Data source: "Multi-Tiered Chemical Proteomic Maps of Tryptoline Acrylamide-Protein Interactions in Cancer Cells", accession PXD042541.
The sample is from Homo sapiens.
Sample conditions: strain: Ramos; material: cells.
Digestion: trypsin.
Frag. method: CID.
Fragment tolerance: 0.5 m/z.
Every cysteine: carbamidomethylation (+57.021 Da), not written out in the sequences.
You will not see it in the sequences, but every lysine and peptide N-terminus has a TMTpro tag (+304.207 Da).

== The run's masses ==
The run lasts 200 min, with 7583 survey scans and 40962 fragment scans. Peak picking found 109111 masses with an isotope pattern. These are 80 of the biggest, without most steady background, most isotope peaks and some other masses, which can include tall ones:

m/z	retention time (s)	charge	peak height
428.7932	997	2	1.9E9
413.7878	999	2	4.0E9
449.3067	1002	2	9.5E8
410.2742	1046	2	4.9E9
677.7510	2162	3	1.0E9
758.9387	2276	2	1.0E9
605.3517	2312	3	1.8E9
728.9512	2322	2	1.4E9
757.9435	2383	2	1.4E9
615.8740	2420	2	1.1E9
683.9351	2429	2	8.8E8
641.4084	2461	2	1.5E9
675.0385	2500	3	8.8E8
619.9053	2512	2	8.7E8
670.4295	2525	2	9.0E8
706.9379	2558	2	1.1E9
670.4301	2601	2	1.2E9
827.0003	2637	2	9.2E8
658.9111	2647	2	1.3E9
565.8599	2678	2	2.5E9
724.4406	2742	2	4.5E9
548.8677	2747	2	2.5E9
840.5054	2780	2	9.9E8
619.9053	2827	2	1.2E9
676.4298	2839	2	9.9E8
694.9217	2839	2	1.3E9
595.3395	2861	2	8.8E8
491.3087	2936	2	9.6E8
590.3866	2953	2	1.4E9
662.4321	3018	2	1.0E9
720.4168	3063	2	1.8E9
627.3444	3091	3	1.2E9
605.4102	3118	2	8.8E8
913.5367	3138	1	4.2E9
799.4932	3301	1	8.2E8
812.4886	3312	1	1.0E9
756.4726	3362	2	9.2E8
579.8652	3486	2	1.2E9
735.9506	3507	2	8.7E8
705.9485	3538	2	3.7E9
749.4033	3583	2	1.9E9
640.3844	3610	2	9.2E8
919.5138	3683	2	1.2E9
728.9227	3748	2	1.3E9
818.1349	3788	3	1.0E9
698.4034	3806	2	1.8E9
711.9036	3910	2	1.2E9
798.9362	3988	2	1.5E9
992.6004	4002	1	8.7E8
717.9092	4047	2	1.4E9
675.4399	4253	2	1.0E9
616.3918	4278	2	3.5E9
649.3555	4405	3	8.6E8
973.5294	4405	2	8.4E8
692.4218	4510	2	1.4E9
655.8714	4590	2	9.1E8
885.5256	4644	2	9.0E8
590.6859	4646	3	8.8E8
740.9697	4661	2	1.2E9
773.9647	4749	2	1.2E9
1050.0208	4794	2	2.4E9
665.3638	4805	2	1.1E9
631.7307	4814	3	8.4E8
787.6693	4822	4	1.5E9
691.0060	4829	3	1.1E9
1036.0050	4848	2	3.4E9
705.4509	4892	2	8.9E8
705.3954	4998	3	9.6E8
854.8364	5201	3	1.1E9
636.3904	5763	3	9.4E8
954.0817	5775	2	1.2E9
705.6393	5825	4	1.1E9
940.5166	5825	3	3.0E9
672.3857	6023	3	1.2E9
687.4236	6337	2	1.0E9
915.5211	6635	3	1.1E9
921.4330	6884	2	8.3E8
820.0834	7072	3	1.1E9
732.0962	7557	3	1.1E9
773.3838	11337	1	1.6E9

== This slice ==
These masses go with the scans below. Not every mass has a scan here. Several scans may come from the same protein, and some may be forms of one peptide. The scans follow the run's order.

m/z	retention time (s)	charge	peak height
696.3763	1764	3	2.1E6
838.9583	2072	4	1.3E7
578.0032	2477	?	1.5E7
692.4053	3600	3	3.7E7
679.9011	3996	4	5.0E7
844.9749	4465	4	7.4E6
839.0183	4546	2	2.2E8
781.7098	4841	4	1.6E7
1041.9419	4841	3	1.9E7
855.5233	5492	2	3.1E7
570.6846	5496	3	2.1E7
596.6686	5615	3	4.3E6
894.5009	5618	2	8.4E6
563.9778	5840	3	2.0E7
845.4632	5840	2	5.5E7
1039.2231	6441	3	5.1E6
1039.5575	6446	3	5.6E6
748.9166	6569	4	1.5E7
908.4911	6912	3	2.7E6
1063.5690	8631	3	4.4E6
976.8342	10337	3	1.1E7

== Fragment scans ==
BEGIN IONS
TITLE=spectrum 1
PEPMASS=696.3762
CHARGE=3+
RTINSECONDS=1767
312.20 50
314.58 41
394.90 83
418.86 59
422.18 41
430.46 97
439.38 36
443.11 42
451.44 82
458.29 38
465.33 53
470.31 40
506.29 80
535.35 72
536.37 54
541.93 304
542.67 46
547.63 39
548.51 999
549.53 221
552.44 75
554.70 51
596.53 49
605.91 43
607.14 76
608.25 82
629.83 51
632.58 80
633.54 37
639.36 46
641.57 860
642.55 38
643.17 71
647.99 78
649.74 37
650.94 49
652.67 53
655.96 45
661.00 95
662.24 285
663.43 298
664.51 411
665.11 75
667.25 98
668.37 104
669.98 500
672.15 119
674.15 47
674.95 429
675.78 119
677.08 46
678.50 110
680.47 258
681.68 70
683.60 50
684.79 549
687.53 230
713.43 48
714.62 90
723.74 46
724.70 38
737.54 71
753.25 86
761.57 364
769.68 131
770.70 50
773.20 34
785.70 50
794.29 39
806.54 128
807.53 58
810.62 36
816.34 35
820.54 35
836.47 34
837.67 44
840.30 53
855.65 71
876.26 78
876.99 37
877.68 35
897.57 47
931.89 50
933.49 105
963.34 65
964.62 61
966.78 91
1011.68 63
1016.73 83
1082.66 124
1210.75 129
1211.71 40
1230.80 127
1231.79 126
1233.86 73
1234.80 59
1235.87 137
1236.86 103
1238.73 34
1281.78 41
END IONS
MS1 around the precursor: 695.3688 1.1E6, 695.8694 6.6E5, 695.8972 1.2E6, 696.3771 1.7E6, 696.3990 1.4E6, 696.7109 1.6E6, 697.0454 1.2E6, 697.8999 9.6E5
Possible peptides: {"TESFQNAQAGSNPK": "99%"}
Peak assignments:
ion	m/z
y(2)	548.51
b(9)^2	641.57
b(10)^2	669.98
b(12)-18^2	761.57
b(7)^2	541.93
y(2) isotope	549.53
b(8)	1210.75
y(5)	806.54
b(7)	1082.66
b(10)-18^2	661.00
y(1)	451.44
b(2)	535.35
b(6)	1011.68
y(5) isotope	807.53
b(11)^2	713.43
b(5)	897.57
b(8)^2	605.91
b(9)	1281.78
b(8) isotope	1211.71
y(6)	877.68

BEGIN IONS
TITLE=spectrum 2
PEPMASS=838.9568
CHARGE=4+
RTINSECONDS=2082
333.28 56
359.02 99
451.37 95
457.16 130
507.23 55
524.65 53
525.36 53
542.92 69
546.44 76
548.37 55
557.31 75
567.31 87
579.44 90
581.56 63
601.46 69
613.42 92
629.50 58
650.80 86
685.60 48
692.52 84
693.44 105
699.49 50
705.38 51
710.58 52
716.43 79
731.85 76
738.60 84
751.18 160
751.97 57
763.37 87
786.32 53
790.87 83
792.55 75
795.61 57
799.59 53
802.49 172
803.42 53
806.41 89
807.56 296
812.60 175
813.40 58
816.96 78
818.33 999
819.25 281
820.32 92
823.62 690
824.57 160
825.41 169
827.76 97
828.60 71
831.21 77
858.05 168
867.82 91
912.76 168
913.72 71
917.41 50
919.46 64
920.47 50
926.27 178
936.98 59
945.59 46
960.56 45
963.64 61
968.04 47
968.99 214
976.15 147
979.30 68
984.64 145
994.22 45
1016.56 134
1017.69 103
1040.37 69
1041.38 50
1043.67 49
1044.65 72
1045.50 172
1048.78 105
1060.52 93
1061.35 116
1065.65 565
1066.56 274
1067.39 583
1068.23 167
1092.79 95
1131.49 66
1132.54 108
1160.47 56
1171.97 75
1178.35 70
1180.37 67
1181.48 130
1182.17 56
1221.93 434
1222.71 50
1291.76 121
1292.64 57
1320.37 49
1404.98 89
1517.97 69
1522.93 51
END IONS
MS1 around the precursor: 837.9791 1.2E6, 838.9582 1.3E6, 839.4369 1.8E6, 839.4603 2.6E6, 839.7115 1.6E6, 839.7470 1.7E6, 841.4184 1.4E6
Possible peptides: {"VCQASQLQGQKEESCVPVHQK": "90%"}
Peak assignments:
ion	m/z
y(13)^2	1067.39
y(5)	912.76
y(3)^2	359.02
y(1)	451.37
y(2)	579.44
b(4)	763.37
b(3)	692.52
y(3)	716.43
y(5) isotope	913.72
b(6)-18	960.56

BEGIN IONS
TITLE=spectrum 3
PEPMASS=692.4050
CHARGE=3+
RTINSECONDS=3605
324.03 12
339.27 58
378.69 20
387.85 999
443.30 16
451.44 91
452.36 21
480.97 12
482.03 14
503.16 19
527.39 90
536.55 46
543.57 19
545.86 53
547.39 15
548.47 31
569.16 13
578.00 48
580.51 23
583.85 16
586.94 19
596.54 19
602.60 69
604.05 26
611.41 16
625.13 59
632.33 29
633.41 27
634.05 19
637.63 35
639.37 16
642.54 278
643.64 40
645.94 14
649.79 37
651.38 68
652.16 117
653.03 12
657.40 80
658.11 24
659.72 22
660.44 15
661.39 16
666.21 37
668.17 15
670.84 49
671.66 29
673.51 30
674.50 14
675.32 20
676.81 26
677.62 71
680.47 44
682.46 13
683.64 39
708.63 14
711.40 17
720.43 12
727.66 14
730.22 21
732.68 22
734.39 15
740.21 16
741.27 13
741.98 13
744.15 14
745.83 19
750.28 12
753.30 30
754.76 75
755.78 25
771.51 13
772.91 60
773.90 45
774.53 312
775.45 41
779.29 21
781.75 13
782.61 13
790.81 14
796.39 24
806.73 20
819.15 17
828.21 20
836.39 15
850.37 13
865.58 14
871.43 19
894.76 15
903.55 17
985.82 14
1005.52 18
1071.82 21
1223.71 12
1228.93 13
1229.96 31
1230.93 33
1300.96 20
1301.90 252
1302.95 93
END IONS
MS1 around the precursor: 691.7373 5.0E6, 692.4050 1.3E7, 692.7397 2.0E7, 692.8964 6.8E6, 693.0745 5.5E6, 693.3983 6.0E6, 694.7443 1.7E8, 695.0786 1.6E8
Possible peptides: {"VVSTPPSVTEPPEK": "99%"}
Peak assignments:
ion	m/z
y(4)^2	387.85
y(4)	774.53
b(10)-18^2	642.54
b(10)	1301.90
b(10) isotope	1302.95
y(1)	451.44
b(8)-18^2	527.39
y(3)	677.62
b(8)^2	536.55
y(4) isotope	775.45
b(4)-18	673.51
y(2)	580.51
b(8)	1071.82
b(4)-18 isotope	674.50

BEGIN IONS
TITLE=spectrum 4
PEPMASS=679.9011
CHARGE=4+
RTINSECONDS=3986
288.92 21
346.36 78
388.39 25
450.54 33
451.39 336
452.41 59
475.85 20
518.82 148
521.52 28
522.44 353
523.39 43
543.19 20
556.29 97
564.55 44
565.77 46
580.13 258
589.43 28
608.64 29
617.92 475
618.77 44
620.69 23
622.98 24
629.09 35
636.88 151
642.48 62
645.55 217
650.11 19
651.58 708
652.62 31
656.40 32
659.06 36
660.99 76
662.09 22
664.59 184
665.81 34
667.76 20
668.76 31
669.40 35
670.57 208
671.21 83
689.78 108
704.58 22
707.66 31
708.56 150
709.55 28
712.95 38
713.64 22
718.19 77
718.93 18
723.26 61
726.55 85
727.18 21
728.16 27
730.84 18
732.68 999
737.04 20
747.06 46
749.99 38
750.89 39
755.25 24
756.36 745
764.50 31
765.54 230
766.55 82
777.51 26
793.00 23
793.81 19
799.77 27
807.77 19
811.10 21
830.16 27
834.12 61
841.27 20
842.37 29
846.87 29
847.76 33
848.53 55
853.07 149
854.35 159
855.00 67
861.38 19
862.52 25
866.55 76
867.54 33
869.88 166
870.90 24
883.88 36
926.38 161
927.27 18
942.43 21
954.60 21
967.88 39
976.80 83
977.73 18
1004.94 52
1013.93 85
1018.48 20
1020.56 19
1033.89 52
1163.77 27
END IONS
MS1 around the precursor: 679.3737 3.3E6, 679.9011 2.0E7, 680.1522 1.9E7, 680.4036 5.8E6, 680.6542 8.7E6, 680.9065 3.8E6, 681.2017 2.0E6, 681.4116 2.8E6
Possible peptides: {"RDDSTKLELALTGGEAK": "99%"}
Peak assignments:
ion	m/z
b(15)^3	732.68
b(16)^3	756.36
y(3) or b(12)^3	651.58
b(11)^3	617.92
y(2)	522.44
y(1)	451.39
b(10)^3	580.13
y(5)	765.54
b(10)^2	869.88
b(11)^2	926.38
y(4)	708.56
b(8)^3	518.82
b(14)^3	689.78
y(14)^2	1013.93
b(12)^2	976.80
y(5) isotope	766.55
y(6)	866.55
b(9)^2	834.12
y(1) isotope	452.41
y(6)-18	848.53
y(2) isotope	523.39
y(6) isotope	867.54
y(4) isotope	709.55
y(9)	1163.77
b(8)^2	777.51
b(5)-17	862.52

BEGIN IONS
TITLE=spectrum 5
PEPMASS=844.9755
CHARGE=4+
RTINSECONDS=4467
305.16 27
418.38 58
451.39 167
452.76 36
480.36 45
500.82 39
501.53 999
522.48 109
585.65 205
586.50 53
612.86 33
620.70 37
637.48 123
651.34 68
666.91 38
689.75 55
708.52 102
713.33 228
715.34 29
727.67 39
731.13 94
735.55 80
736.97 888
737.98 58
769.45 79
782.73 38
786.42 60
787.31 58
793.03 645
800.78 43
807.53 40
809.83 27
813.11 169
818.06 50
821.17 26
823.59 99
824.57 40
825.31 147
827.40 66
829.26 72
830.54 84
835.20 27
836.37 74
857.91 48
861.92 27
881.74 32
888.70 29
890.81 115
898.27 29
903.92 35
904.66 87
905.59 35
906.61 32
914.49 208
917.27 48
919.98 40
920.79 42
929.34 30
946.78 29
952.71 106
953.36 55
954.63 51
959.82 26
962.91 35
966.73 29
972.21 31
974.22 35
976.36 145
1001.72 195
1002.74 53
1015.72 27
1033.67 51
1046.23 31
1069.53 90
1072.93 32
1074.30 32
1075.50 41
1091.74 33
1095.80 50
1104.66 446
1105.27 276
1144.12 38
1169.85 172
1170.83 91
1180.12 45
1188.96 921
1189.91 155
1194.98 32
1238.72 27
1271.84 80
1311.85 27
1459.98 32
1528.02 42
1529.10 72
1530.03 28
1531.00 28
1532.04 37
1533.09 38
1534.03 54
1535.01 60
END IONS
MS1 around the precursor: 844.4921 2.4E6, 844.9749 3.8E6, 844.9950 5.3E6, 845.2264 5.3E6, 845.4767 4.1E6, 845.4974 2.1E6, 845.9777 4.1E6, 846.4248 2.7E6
Possible peptides: {"FIESAHTELAKDDAAPAPPVADAK": "99%"}
Peak assignments:
ion	m/z
y(7)^2	501.53
b(17)^2	1188.96
b(15)^3	736.97
b(17)^3	793.03
b(15)^2	1104.66
b(14)^3	713.33
b(21)^3	914.49
y(9)^2	585.65
y(7)	1001.72
y(9)	1169.85
y(1)	451.39
b(18)^3	825.31
b(12)^2 or b(23)^3	976.36
y(3)	637.48
b(20)^3	890.81
y(2)	522.48
b(22)^3	952.71
y(4)	708.52
y(9) isotope	1170.83
b(14)^2	1069.53
y(6)	904.66
y(7) isotope	1002.74
b(13)^2	1033.67
y(5)	807.53
y(6) isotope	905.59
y(11)	1311.85

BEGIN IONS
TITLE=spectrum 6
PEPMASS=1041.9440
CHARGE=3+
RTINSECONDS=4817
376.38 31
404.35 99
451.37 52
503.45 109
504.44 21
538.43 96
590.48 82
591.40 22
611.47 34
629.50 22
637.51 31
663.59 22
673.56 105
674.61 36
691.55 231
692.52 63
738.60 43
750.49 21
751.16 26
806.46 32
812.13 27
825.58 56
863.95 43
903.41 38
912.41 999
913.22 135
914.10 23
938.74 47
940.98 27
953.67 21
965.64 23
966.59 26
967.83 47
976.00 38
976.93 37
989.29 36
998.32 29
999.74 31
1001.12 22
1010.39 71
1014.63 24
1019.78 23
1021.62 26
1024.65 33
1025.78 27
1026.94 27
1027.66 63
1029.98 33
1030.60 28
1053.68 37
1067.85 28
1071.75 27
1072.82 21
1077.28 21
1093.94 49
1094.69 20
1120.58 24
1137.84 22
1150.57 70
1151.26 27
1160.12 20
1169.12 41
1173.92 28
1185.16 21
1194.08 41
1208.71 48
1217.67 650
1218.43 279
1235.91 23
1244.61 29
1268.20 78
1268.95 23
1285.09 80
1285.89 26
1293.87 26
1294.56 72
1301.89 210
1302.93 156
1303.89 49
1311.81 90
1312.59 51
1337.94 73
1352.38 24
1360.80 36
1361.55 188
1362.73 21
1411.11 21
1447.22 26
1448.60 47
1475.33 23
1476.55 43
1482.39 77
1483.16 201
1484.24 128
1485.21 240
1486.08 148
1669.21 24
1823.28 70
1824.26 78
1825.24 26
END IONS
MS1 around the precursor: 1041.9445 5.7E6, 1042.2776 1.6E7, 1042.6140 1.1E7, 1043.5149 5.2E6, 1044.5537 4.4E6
Against scan 3, this peptide measures about 1048.62 Da heavier. Shared peaks include scan 3's b(8), b(10) and y(1). Shifted by that mass, divided by the ion's charge: scan 3's y(4) to 1823.28 (y(11) here), y(4)^2 to 912.41 (y(11)^2 here).
Possible peptides: {"VVSTPPSVTEPPEKELSTVSK": "99%"}
Peak assignments:
ion	m/z
y(11)^2	912.41
y(17)^2	1217.67
b(4)	691.55
b(10)	1301.89
b(10) isotope	1302.93
b(2)	503.45
b(4)-18	673.56
b(1)	404.35
y(2)	538.43
b(3)	590.48
y(11) isotope	1824.26
y(11)	1823.28
b(4) isotope	692.52
y(5)	825.58
y(1)	451.37
y(6)	938.74
y(4)	738.60
b(8)-18	1053.68
b(4)-18 isotope	674.61
y(20)^2	1360.80
a(1)	376.38
y(3)	637.51
b(8)	1071.75
b(19)^2	1293.87
b(3) isotope	591.40
b(8) isotope	1072.82
b(2) isotope	504.44

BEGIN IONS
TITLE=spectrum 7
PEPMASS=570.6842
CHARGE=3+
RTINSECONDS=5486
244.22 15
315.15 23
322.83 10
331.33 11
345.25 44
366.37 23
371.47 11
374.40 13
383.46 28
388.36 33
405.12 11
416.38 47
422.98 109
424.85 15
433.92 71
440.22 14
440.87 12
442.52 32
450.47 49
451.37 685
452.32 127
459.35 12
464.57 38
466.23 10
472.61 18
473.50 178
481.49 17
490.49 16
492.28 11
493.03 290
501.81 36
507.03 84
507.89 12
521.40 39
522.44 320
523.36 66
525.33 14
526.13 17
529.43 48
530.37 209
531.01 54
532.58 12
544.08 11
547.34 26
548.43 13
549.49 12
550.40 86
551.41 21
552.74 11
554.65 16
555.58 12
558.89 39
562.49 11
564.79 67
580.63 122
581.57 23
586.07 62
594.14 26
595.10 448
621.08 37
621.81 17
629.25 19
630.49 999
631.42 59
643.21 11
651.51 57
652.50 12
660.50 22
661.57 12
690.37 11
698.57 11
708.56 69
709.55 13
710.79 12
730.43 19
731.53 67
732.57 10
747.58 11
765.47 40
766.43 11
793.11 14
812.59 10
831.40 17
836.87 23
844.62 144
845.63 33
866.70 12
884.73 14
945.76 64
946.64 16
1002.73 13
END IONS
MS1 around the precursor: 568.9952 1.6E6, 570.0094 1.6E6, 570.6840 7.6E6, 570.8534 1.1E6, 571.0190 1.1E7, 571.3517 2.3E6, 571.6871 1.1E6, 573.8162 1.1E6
Compared with scan 4, the neutral mass is about 1006.54 Da lighter. Recurring here: that scan's y(1), y(2), y(4) and y(5). Moved by the same mass, divided by the ion's charge: scan 4's b(11)^2 to 422.98 (b(5)^2 here), b(12)^2 to 473.50 (b(6)^2 here).
Possible peptides: {"LELALTGGEAK": "99%"}
Peak assignments:
ion	m/z
b(10)^2	630.49
y(1)	451.37
b(9)^2	595.10
y(2)	522.44
b(7)-18^2	493.03
b(8)^2	530.37
b(6)^2	473.50
b(5)	844.62
y(1) isotope	452.32
b(5)^2	422.98
y(6)^2	433.92
y(4)	708.56
b(4)	731.53
y(2) isotope	523.36
b(6)	945.76
y(3)	651.51
b(2)-18	529.43
y(5)	765.47
b(8)-18^2	521.40
b(5) isotope	845.63
y(5)^2	383.46
b(2)	547.34
b(3)	660.50
b(6) isotope	946.64
y(4) isotope	709.55
y(3) isotope	652.50
b(3) isotope	661.57
y(5) isotope	766.43
b(4) isotope	732.57

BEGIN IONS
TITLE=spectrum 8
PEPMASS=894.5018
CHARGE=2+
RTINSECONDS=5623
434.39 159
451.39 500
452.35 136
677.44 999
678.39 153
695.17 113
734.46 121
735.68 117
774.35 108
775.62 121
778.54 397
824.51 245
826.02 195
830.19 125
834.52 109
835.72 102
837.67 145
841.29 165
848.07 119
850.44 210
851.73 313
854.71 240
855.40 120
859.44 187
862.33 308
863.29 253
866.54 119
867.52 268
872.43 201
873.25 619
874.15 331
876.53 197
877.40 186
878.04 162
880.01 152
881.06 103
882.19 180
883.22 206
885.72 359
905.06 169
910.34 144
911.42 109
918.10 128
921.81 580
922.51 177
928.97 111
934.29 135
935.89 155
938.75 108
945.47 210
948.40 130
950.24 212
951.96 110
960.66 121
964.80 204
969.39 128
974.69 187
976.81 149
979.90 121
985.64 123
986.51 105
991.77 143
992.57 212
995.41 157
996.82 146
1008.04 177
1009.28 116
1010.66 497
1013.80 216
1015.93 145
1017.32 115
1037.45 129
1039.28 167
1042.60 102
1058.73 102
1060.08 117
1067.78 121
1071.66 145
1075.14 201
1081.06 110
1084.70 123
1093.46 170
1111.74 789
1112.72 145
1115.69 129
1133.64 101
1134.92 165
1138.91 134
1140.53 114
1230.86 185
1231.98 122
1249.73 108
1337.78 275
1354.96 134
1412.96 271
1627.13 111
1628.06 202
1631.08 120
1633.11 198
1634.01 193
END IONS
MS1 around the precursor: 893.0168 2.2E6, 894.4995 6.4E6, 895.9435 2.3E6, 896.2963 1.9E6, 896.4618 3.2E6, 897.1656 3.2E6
Possible peptides: {"EGWFSVTPEK": "99%"}
Peak assignments:
ion	m/z
b(3) or y(3)	677.44
y(7)	1111.74
y(1)	451.39
b(6)	1010.66
y(4)	778.54
precursor-18^2	885.72
b(9)	1337.78
b(4)	824.51
b(6)-18	992.57
y(6)	964.80
b(1)	434.39
y(7) isotope	1112.72
y(1) isotope	452.35
y(9)	1354.96

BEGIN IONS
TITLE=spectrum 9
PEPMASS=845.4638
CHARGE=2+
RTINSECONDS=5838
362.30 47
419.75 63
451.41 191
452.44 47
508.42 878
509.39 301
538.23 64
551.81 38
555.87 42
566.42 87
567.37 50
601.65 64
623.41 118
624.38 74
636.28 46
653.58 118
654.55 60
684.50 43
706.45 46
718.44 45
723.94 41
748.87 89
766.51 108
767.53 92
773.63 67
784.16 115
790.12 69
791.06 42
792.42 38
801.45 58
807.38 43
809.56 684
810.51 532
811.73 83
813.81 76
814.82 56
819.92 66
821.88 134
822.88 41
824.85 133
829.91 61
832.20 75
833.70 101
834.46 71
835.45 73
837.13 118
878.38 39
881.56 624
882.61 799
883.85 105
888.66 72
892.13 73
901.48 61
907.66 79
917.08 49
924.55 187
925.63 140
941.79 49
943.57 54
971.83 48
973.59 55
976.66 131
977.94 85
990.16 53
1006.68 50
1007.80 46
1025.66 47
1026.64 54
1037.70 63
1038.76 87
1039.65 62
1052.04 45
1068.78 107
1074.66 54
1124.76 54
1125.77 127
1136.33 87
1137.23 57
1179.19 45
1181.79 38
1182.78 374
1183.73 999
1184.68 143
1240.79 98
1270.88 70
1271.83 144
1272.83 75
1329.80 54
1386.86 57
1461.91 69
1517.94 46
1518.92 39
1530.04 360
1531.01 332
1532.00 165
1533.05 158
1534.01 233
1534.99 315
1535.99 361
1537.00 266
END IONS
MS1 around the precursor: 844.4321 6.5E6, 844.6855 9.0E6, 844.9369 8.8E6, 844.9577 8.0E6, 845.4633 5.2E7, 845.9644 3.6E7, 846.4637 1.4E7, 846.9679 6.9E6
Possible peptides: {"GGFSLDWDGK": "99%"}
Peak assignments:
ion	m/z
y(2)	508.42
y(4)	809.56
b(6)	881.56
b(8)	1182.78
y(2) isotope	509.39
y(1)	451.41
y(5)	924.55
y(8)	1271.83
y(5) isotope	925.63
y(3)	623.41
b(4)	653.58
b(5)	766.51
b(3)	566.42
y(8) isotope	1272.83
y(6)	1037.70
b(4) isotope	654.55
y(7)	1124.76
b(1)	362.30
y(1) isotope	452.44
y(4)-17	792.42

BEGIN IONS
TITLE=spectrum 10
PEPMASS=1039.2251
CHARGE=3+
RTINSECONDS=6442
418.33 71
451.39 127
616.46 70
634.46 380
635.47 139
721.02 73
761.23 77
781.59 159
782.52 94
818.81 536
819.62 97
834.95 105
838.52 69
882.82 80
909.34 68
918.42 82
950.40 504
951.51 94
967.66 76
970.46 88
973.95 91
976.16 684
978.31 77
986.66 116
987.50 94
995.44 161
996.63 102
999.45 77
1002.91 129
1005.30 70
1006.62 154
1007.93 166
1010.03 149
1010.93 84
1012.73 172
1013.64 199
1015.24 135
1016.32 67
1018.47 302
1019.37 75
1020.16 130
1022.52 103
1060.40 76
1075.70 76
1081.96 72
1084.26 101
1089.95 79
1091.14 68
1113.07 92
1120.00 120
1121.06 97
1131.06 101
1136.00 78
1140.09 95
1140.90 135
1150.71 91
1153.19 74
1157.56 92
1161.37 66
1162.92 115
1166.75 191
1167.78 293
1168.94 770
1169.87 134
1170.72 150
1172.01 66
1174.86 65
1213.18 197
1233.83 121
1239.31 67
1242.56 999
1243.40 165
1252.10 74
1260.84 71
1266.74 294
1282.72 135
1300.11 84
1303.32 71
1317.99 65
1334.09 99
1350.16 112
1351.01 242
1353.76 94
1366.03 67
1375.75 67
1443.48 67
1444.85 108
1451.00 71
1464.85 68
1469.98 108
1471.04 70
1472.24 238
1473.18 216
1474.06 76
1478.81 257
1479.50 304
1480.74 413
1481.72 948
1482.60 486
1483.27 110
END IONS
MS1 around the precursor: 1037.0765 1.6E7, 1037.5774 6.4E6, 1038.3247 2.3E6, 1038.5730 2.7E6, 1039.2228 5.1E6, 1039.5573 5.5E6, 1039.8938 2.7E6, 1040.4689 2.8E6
Possible peptides: {"LTDFPPIKDQADEAQYCQLVR": "98%"}
Peak assignments:
ion	m/z
b(9)^2	818.81
y(12)	1480.74
b(3)	634.46
y(9)	1166.75
b(4)	781.59
b(3) isotope	635.47
y(16)^2	1120.00
y(20)^2	1350.16
b(15)^2	1140.09
b(4) isotope	782.52
b(11)^2	918.42
b(10)^2	882.82
b(8)^2	761.23
b(14)^2	1075.70
b(1)	418.33
b(3)-18	616.46
y(6)	838.52

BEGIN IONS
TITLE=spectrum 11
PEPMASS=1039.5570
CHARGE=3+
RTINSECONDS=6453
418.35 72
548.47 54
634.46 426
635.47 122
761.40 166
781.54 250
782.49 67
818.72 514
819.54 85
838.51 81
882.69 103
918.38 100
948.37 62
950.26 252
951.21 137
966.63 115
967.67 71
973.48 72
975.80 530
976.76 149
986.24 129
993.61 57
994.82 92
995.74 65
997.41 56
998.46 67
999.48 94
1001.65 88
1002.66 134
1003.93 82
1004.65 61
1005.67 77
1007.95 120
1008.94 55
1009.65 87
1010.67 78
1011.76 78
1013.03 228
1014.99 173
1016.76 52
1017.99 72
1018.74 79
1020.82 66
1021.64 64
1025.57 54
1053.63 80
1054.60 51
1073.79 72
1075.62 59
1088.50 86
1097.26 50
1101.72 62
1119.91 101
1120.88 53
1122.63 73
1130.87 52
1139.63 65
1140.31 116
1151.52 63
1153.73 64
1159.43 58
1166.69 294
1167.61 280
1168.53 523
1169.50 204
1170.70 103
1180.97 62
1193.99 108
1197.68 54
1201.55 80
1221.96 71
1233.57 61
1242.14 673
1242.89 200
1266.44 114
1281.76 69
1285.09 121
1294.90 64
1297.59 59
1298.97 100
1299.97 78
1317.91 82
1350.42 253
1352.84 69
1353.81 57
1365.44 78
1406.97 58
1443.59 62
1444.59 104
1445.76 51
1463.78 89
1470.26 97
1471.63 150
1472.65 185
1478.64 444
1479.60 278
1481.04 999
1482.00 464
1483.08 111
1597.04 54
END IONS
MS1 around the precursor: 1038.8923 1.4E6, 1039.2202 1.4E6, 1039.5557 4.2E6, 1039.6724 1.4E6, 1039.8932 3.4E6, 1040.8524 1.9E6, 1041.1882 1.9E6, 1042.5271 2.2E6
Possible peptides: {"LTDFPPIKDQADEAQYCQLVR with an M+1 precursor": "65%", "LTDFPPIKDQADEAQ(+0.98)YCQLVR": "15%", "LTDFPPIKDQ(+0.98)ADEAQYCQLVR": "15%", "LTDFPPIKDQADEAQYCQ(+0.98)LVR": "5%"}
Peak assignments under the best match:
ion	m/z
b(12)^2	975.80
y(17)^2	1168.53
b(9)^2	818.72
b(3)	634.46
y(9)	1166.69
b(4)	781.54
y(14)^2	1014.99
b(8)^2	761.40
b(20)^2	1471.63
b(3) isotope	635.47
y(7)	966.63
b(10)^2	882.69
y(16)^2	1119.91
b(11)^2	918.38
y(12)-17	1463.78
y(6)	838.51
b(18)^2	1365.44
b(1)	418.35
y(7) isotope	967.67
y(10)	1281.76
y(11)	1352.84
b(4) isotope	782.49
b(15)^2	1139.63
b(14)^2	1075.62
y(11) isotope	1353.81

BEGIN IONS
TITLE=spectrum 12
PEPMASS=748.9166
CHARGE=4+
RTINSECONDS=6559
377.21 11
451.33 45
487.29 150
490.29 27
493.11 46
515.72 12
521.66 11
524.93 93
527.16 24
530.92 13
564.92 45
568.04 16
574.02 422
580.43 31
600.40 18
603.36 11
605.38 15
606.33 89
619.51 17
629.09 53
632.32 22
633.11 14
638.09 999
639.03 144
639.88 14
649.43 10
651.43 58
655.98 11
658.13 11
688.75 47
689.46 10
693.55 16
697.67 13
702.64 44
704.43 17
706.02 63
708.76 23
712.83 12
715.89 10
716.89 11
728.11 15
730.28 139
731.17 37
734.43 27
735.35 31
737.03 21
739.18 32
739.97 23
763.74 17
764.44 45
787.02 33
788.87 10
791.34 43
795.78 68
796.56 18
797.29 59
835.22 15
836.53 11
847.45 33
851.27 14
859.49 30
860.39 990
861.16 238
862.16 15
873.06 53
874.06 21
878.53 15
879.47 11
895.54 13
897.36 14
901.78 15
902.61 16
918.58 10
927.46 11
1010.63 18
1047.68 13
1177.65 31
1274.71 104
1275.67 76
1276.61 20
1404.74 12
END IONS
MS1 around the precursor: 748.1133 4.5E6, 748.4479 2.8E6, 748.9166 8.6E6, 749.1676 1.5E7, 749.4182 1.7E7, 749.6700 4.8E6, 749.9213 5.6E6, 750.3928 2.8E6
Possible peptides: {"LRVEHLPLLTIEPPSDSSVDLSDR": "99%"}
Peak assignments:
ion	m/z
y(12)^2	638.09
b(12)^2	860.39
b(12)^3	574.02
y(12)	1274.71
b(13)^3	606.33
y(12) isotope	1275.67
y(7)	791.34
b(10)^2	739.18
y(11)	1177.65
y(4)	490.29

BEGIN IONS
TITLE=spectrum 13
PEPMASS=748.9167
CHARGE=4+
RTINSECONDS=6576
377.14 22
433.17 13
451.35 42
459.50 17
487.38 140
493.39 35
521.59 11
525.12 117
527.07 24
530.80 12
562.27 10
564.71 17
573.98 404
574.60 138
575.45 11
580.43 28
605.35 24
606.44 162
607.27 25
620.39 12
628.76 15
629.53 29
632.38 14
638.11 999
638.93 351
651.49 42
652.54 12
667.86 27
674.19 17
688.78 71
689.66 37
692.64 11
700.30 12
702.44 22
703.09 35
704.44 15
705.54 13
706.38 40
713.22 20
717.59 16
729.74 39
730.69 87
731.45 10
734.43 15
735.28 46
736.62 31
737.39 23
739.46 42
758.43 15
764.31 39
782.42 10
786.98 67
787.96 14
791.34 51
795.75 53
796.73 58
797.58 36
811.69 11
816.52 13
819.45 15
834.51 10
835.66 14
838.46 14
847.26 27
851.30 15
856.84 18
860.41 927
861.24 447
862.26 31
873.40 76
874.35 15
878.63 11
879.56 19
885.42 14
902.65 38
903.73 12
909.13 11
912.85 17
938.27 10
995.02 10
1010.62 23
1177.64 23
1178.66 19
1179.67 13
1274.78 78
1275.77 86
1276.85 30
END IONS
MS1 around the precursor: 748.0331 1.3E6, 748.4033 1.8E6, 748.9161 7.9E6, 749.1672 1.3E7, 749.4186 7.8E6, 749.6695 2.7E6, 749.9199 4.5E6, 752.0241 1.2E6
Same precursor as scan 12 and at about the same time. Recurring here: that scan's b(12)^2, b(12)^3, b(13)^3, y(7), y(11), y(12) and y(12)^2.
Possible peptides: {"LRVEHLPLLTIEPPSDSSVDLSDR": "99%"}
Peak assignments:
ion	m/z
y(12)^2	638.11
b(12)^2	860.41
b(12)^3	573.98
b(13)^3	606.44
b(2)	574.60
y(12)	1274.78
b(11)^2	795.75
y(7)	791.34
y(5)	605.35
b(6)^2	527.07
y(11)	1177.64
y(3)	377.14
y(13)^2	702.44
y(11) isotope	1178.66
b(2) isotope	575.45

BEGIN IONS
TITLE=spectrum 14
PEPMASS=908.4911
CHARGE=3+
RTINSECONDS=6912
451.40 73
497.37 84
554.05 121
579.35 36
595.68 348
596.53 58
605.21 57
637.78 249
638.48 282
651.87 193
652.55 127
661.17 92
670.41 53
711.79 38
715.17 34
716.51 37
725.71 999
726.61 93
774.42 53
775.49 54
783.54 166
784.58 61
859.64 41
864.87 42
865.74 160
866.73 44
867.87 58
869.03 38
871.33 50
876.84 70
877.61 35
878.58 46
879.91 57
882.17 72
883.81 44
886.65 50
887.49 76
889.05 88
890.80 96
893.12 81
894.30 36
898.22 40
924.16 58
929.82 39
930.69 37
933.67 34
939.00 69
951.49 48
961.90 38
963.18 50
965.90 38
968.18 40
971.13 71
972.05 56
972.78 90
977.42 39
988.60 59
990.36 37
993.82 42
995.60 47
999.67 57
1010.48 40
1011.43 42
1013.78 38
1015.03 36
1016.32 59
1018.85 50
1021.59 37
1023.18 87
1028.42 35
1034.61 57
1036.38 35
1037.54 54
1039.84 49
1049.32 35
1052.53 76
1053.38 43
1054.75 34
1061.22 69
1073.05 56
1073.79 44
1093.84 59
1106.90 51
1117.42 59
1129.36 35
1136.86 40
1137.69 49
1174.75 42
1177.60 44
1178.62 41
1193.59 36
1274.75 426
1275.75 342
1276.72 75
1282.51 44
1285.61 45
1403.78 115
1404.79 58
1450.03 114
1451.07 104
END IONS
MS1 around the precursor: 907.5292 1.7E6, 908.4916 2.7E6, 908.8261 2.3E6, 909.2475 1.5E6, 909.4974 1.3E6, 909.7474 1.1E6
Against scan 12, this peptide measures about 269.19 Da lighter. Recurring here: that scan's y(11), y(12) and y(12)^2. Shifted by that mass, divided by the ion's charge: scan 12's b(12)^2 to 725.71 (b(10)^2 here).
Possible peptides: {"VEHLPLLTIEPPSDSSVDLSDR": "99%"}
Peak assignments:
ion	m/z
b(10)^2	725.71
y(12)	1274.75
b(8)-18^2	595.68
y(12) isotope	1275.75
y(12)^2	637.78
b(4)	783.54
b(3)-18	652.55
b(7)^2	554.05
y(13)	1403.78
b(10)	1450.03
b(10) isotope	1451.07
b(9)^2	661.17
y(9)^2 or b(6)^2	497.37
b(4) isotope	784.58
y(13) isotope	1404.79
b(3)	670.41
b(7)	1106.90
y(8)	878.58
y(11)	1177.60
b(6)	993.82
y(11) isotope	1178.62

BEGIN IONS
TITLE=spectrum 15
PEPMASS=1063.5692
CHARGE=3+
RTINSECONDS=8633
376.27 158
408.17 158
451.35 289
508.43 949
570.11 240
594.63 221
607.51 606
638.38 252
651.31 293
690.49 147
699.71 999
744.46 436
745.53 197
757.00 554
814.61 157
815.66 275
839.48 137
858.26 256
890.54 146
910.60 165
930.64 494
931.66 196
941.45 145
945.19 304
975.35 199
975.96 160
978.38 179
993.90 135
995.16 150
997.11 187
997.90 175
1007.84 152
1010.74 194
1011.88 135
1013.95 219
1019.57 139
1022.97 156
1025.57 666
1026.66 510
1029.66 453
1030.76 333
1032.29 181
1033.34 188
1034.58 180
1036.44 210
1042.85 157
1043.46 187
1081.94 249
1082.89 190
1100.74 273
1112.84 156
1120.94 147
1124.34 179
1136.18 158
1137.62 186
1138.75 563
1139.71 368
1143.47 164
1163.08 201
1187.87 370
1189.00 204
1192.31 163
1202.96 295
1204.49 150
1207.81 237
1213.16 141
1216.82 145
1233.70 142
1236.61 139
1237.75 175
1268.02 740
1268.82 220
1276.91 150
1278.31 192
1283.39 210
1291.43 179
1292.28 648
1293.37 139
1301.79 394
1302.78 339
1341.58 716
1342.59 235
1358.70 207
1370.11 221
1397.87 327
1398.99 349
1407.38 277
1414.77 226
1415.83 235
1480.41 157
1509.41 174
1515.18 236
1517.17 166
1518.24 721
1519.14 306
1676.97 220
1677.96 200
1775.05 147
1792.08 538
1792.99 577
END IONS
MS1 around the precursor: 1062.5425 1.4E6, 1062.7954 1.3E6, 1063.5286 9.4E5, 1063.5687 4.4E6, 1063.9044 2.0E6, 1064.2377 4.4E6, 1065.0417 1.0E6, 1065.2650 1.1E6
Possible peptides: {"AVYSNADIYLFDDPLSAVDAHVGK": "99%"}
Peak assignments:
ion	m/z
y(11)^2	699.71
y(2)	508.43
b(22)^2	1341.58
b(7)	1025.57
y(3)	607.51
b(13) isotope	1792.99
b(8)	1138.75
y(12)^2	757.00
b(13)	1792.08
b(7) isotope	1026.66
y(6)	930.64
y(7)	1029.66
y(4)	744.46
b(9)	1301.79
b(19)^2 or y(9)	1187.87
b(8) isotope	1139.71
b(9) isotope	1302.78
y(7) isotope	1030.76
y(11)	1397.87
y(1)	451.35
y(23)^2	1407.38
y(5)	815.66
y(8)	1100.74
b(3)	638.38
b(10) isotope	1415.83
b(10)	1414.77
y(9)^2	594.63
b(23)^2	1370.11
b(12)	1676.97
b(12) isotope	1677.96
y(4) isotope	745.53
y(6) isotope	931.66
b(6)	910.60
b(1)	376.27
y(13)^2	814.61
y(14)	1775.05

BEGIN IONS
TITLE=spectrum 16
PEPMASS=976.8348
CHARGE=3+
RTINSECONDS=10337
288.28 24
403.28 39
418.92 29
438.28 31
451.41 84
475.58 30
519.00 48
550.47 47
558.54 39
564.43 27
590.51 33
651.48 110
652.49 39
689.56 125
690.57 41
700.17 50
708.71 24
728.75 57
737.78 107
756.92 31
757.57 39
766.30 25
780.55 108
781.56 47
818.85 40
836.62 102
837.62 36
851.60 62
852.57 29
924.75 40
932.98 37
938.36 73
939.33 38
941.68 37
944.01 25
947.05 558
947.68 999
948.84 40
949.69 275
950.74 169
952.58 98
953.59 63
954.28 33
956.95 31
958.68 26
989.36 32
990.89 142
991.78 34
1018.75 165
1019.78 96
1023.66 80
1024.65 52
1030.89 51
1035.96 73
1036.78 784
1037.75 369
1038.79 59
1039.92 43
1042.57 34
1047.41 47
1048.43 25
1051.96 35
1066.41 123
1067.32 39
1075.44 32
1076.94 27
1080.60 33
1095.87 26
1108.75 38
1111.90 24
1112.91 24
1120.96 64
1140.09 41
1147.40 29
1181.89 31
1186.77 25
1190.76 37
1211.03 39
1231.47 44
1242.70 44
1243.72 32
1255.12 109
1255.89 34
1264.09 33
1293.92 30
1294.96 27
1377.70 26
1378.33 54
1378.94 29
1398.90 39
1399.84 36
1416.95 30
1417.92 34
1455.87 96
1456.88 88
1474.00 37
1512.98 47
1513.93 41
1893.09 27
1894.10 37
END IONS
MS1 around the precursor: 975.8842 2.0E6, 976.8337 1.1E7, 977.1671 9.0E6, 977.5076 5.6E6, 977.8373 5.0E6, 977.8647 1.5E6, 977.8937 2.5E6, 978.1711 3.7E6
Possible peptides: {"ADVVFLSPPWGGPDYATAETFDIR": "99%"}
Peak assignments:
ion	m/z
b(7)	1036.78
y(17)^2	947.05
b(7) isotope	1037.75
b(6)	949.69
b(6) isotope	950.74
b(7)-18	1018.75
y(18)^2	990.89
b(4)	689.56
b(18)-18^2	1066.41
y(5)	651.48
b(21)-18^2 or b(21)-17^2	1255.12
y(6)	780.55
b(11)^2	737.78
b(5)	836.62
y(8)	952.58
y(13)	1455.87
b(7)-18 isotope	1019.78
y(13) isotope	1456.88
y(9)	1023.66
y(7)	851.60
y(9) isotope	1024.65
y(6) isotope	781.56
y(4)	550.47
b(4) isotope	690.57
y(3)	403.28
y(5) isotope	652.49
b(11)	1474.00
y(17) isotope	1894.10
b(5) isotope	837.62
b(3)	590.51
b(10)	1416.95
y(7) isotope	852.57
y(17)	1893.09
y(10)	1186.77
y(2)	288.28

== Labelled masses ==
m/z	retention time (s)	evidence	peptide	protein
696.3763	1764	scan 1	TESFQNAQAGSNPK	AKAP1
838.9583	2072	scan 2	VCQASQLQGQKEESCVPVHQK	AKAP1
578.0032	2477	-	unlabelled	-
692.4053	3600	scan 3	VVSTPPSVTEPPEK	AKAP1
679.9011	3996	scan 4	RDDSTKLELALTGGEAK	AKAP1
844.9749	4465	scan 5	FIESAHTELAKDDAAPAPPVADAK	AKAP1
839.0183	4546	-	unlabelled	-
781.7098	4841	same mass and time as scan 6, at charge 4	VVSTPPSVTEPPEKELSTVSK	AKAP1
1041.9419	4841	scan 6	VVSTPPSVTEPPEKELSTVSK	AKAP1
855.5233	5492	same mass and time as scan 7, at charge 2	LELALTGGEAK	AKAP1
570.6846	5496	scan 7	LELALTGGEAK	AKAP1
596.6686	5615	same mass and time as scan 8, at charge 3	EGWFSVTPEK	TGS1
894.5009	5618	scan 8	EGWFSVTPEK	TGS1
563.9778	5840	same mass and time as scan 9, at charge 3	GGFSLDWDGK	FOXRED1
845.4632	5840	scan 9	GGFSLDWDGK	FOXRED1
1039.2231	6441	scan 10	LTDFPPIKDQADEAQYCQLVR	BCKDK
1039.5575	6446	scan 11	LTDFPPIKDQADEAQYCQLVR with an M+1 precursor (uncertain)	BCKDK
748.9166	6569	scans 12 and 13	LRVEHLPLLTIEPPSDSSVDLSDR	IQSEC1
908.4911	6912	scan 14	VEHLPLLTIEPPSDSSVDLSDR	IQSEC1
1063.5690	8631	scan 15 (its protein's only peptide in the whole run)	AVYSNADIYLFDDPLSAVDAHVGK	ABCC1 (rests on one peptide)
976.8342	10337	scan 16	ADVVFLSPPWGGPDYATAETFDIR	TGS1

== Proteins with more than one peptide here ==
- Scans 1, 2, 3, 4, 5, 6 and 7: 7 peptides of A-kinase anchor protein 1, mitochondrial (AKAP1, Q92667). These scans cover residues 67-87, 125-141, 271-294, 375-395 and 590-603 of its 903 residues.
- Scans 8 and 16: 2 peptides of Trimethylguanosine synthase (TGS1, Q96RS0). These scans cover residues 667-676 and 757-780 of its 853 residues.
- Scans 12, 13 and 14: 2 peptides of IQ motif and SEC7 domain-containing protein 1 (IQSEC1, Q6DN90). These scans cover residues 372-395 of its 963 residues.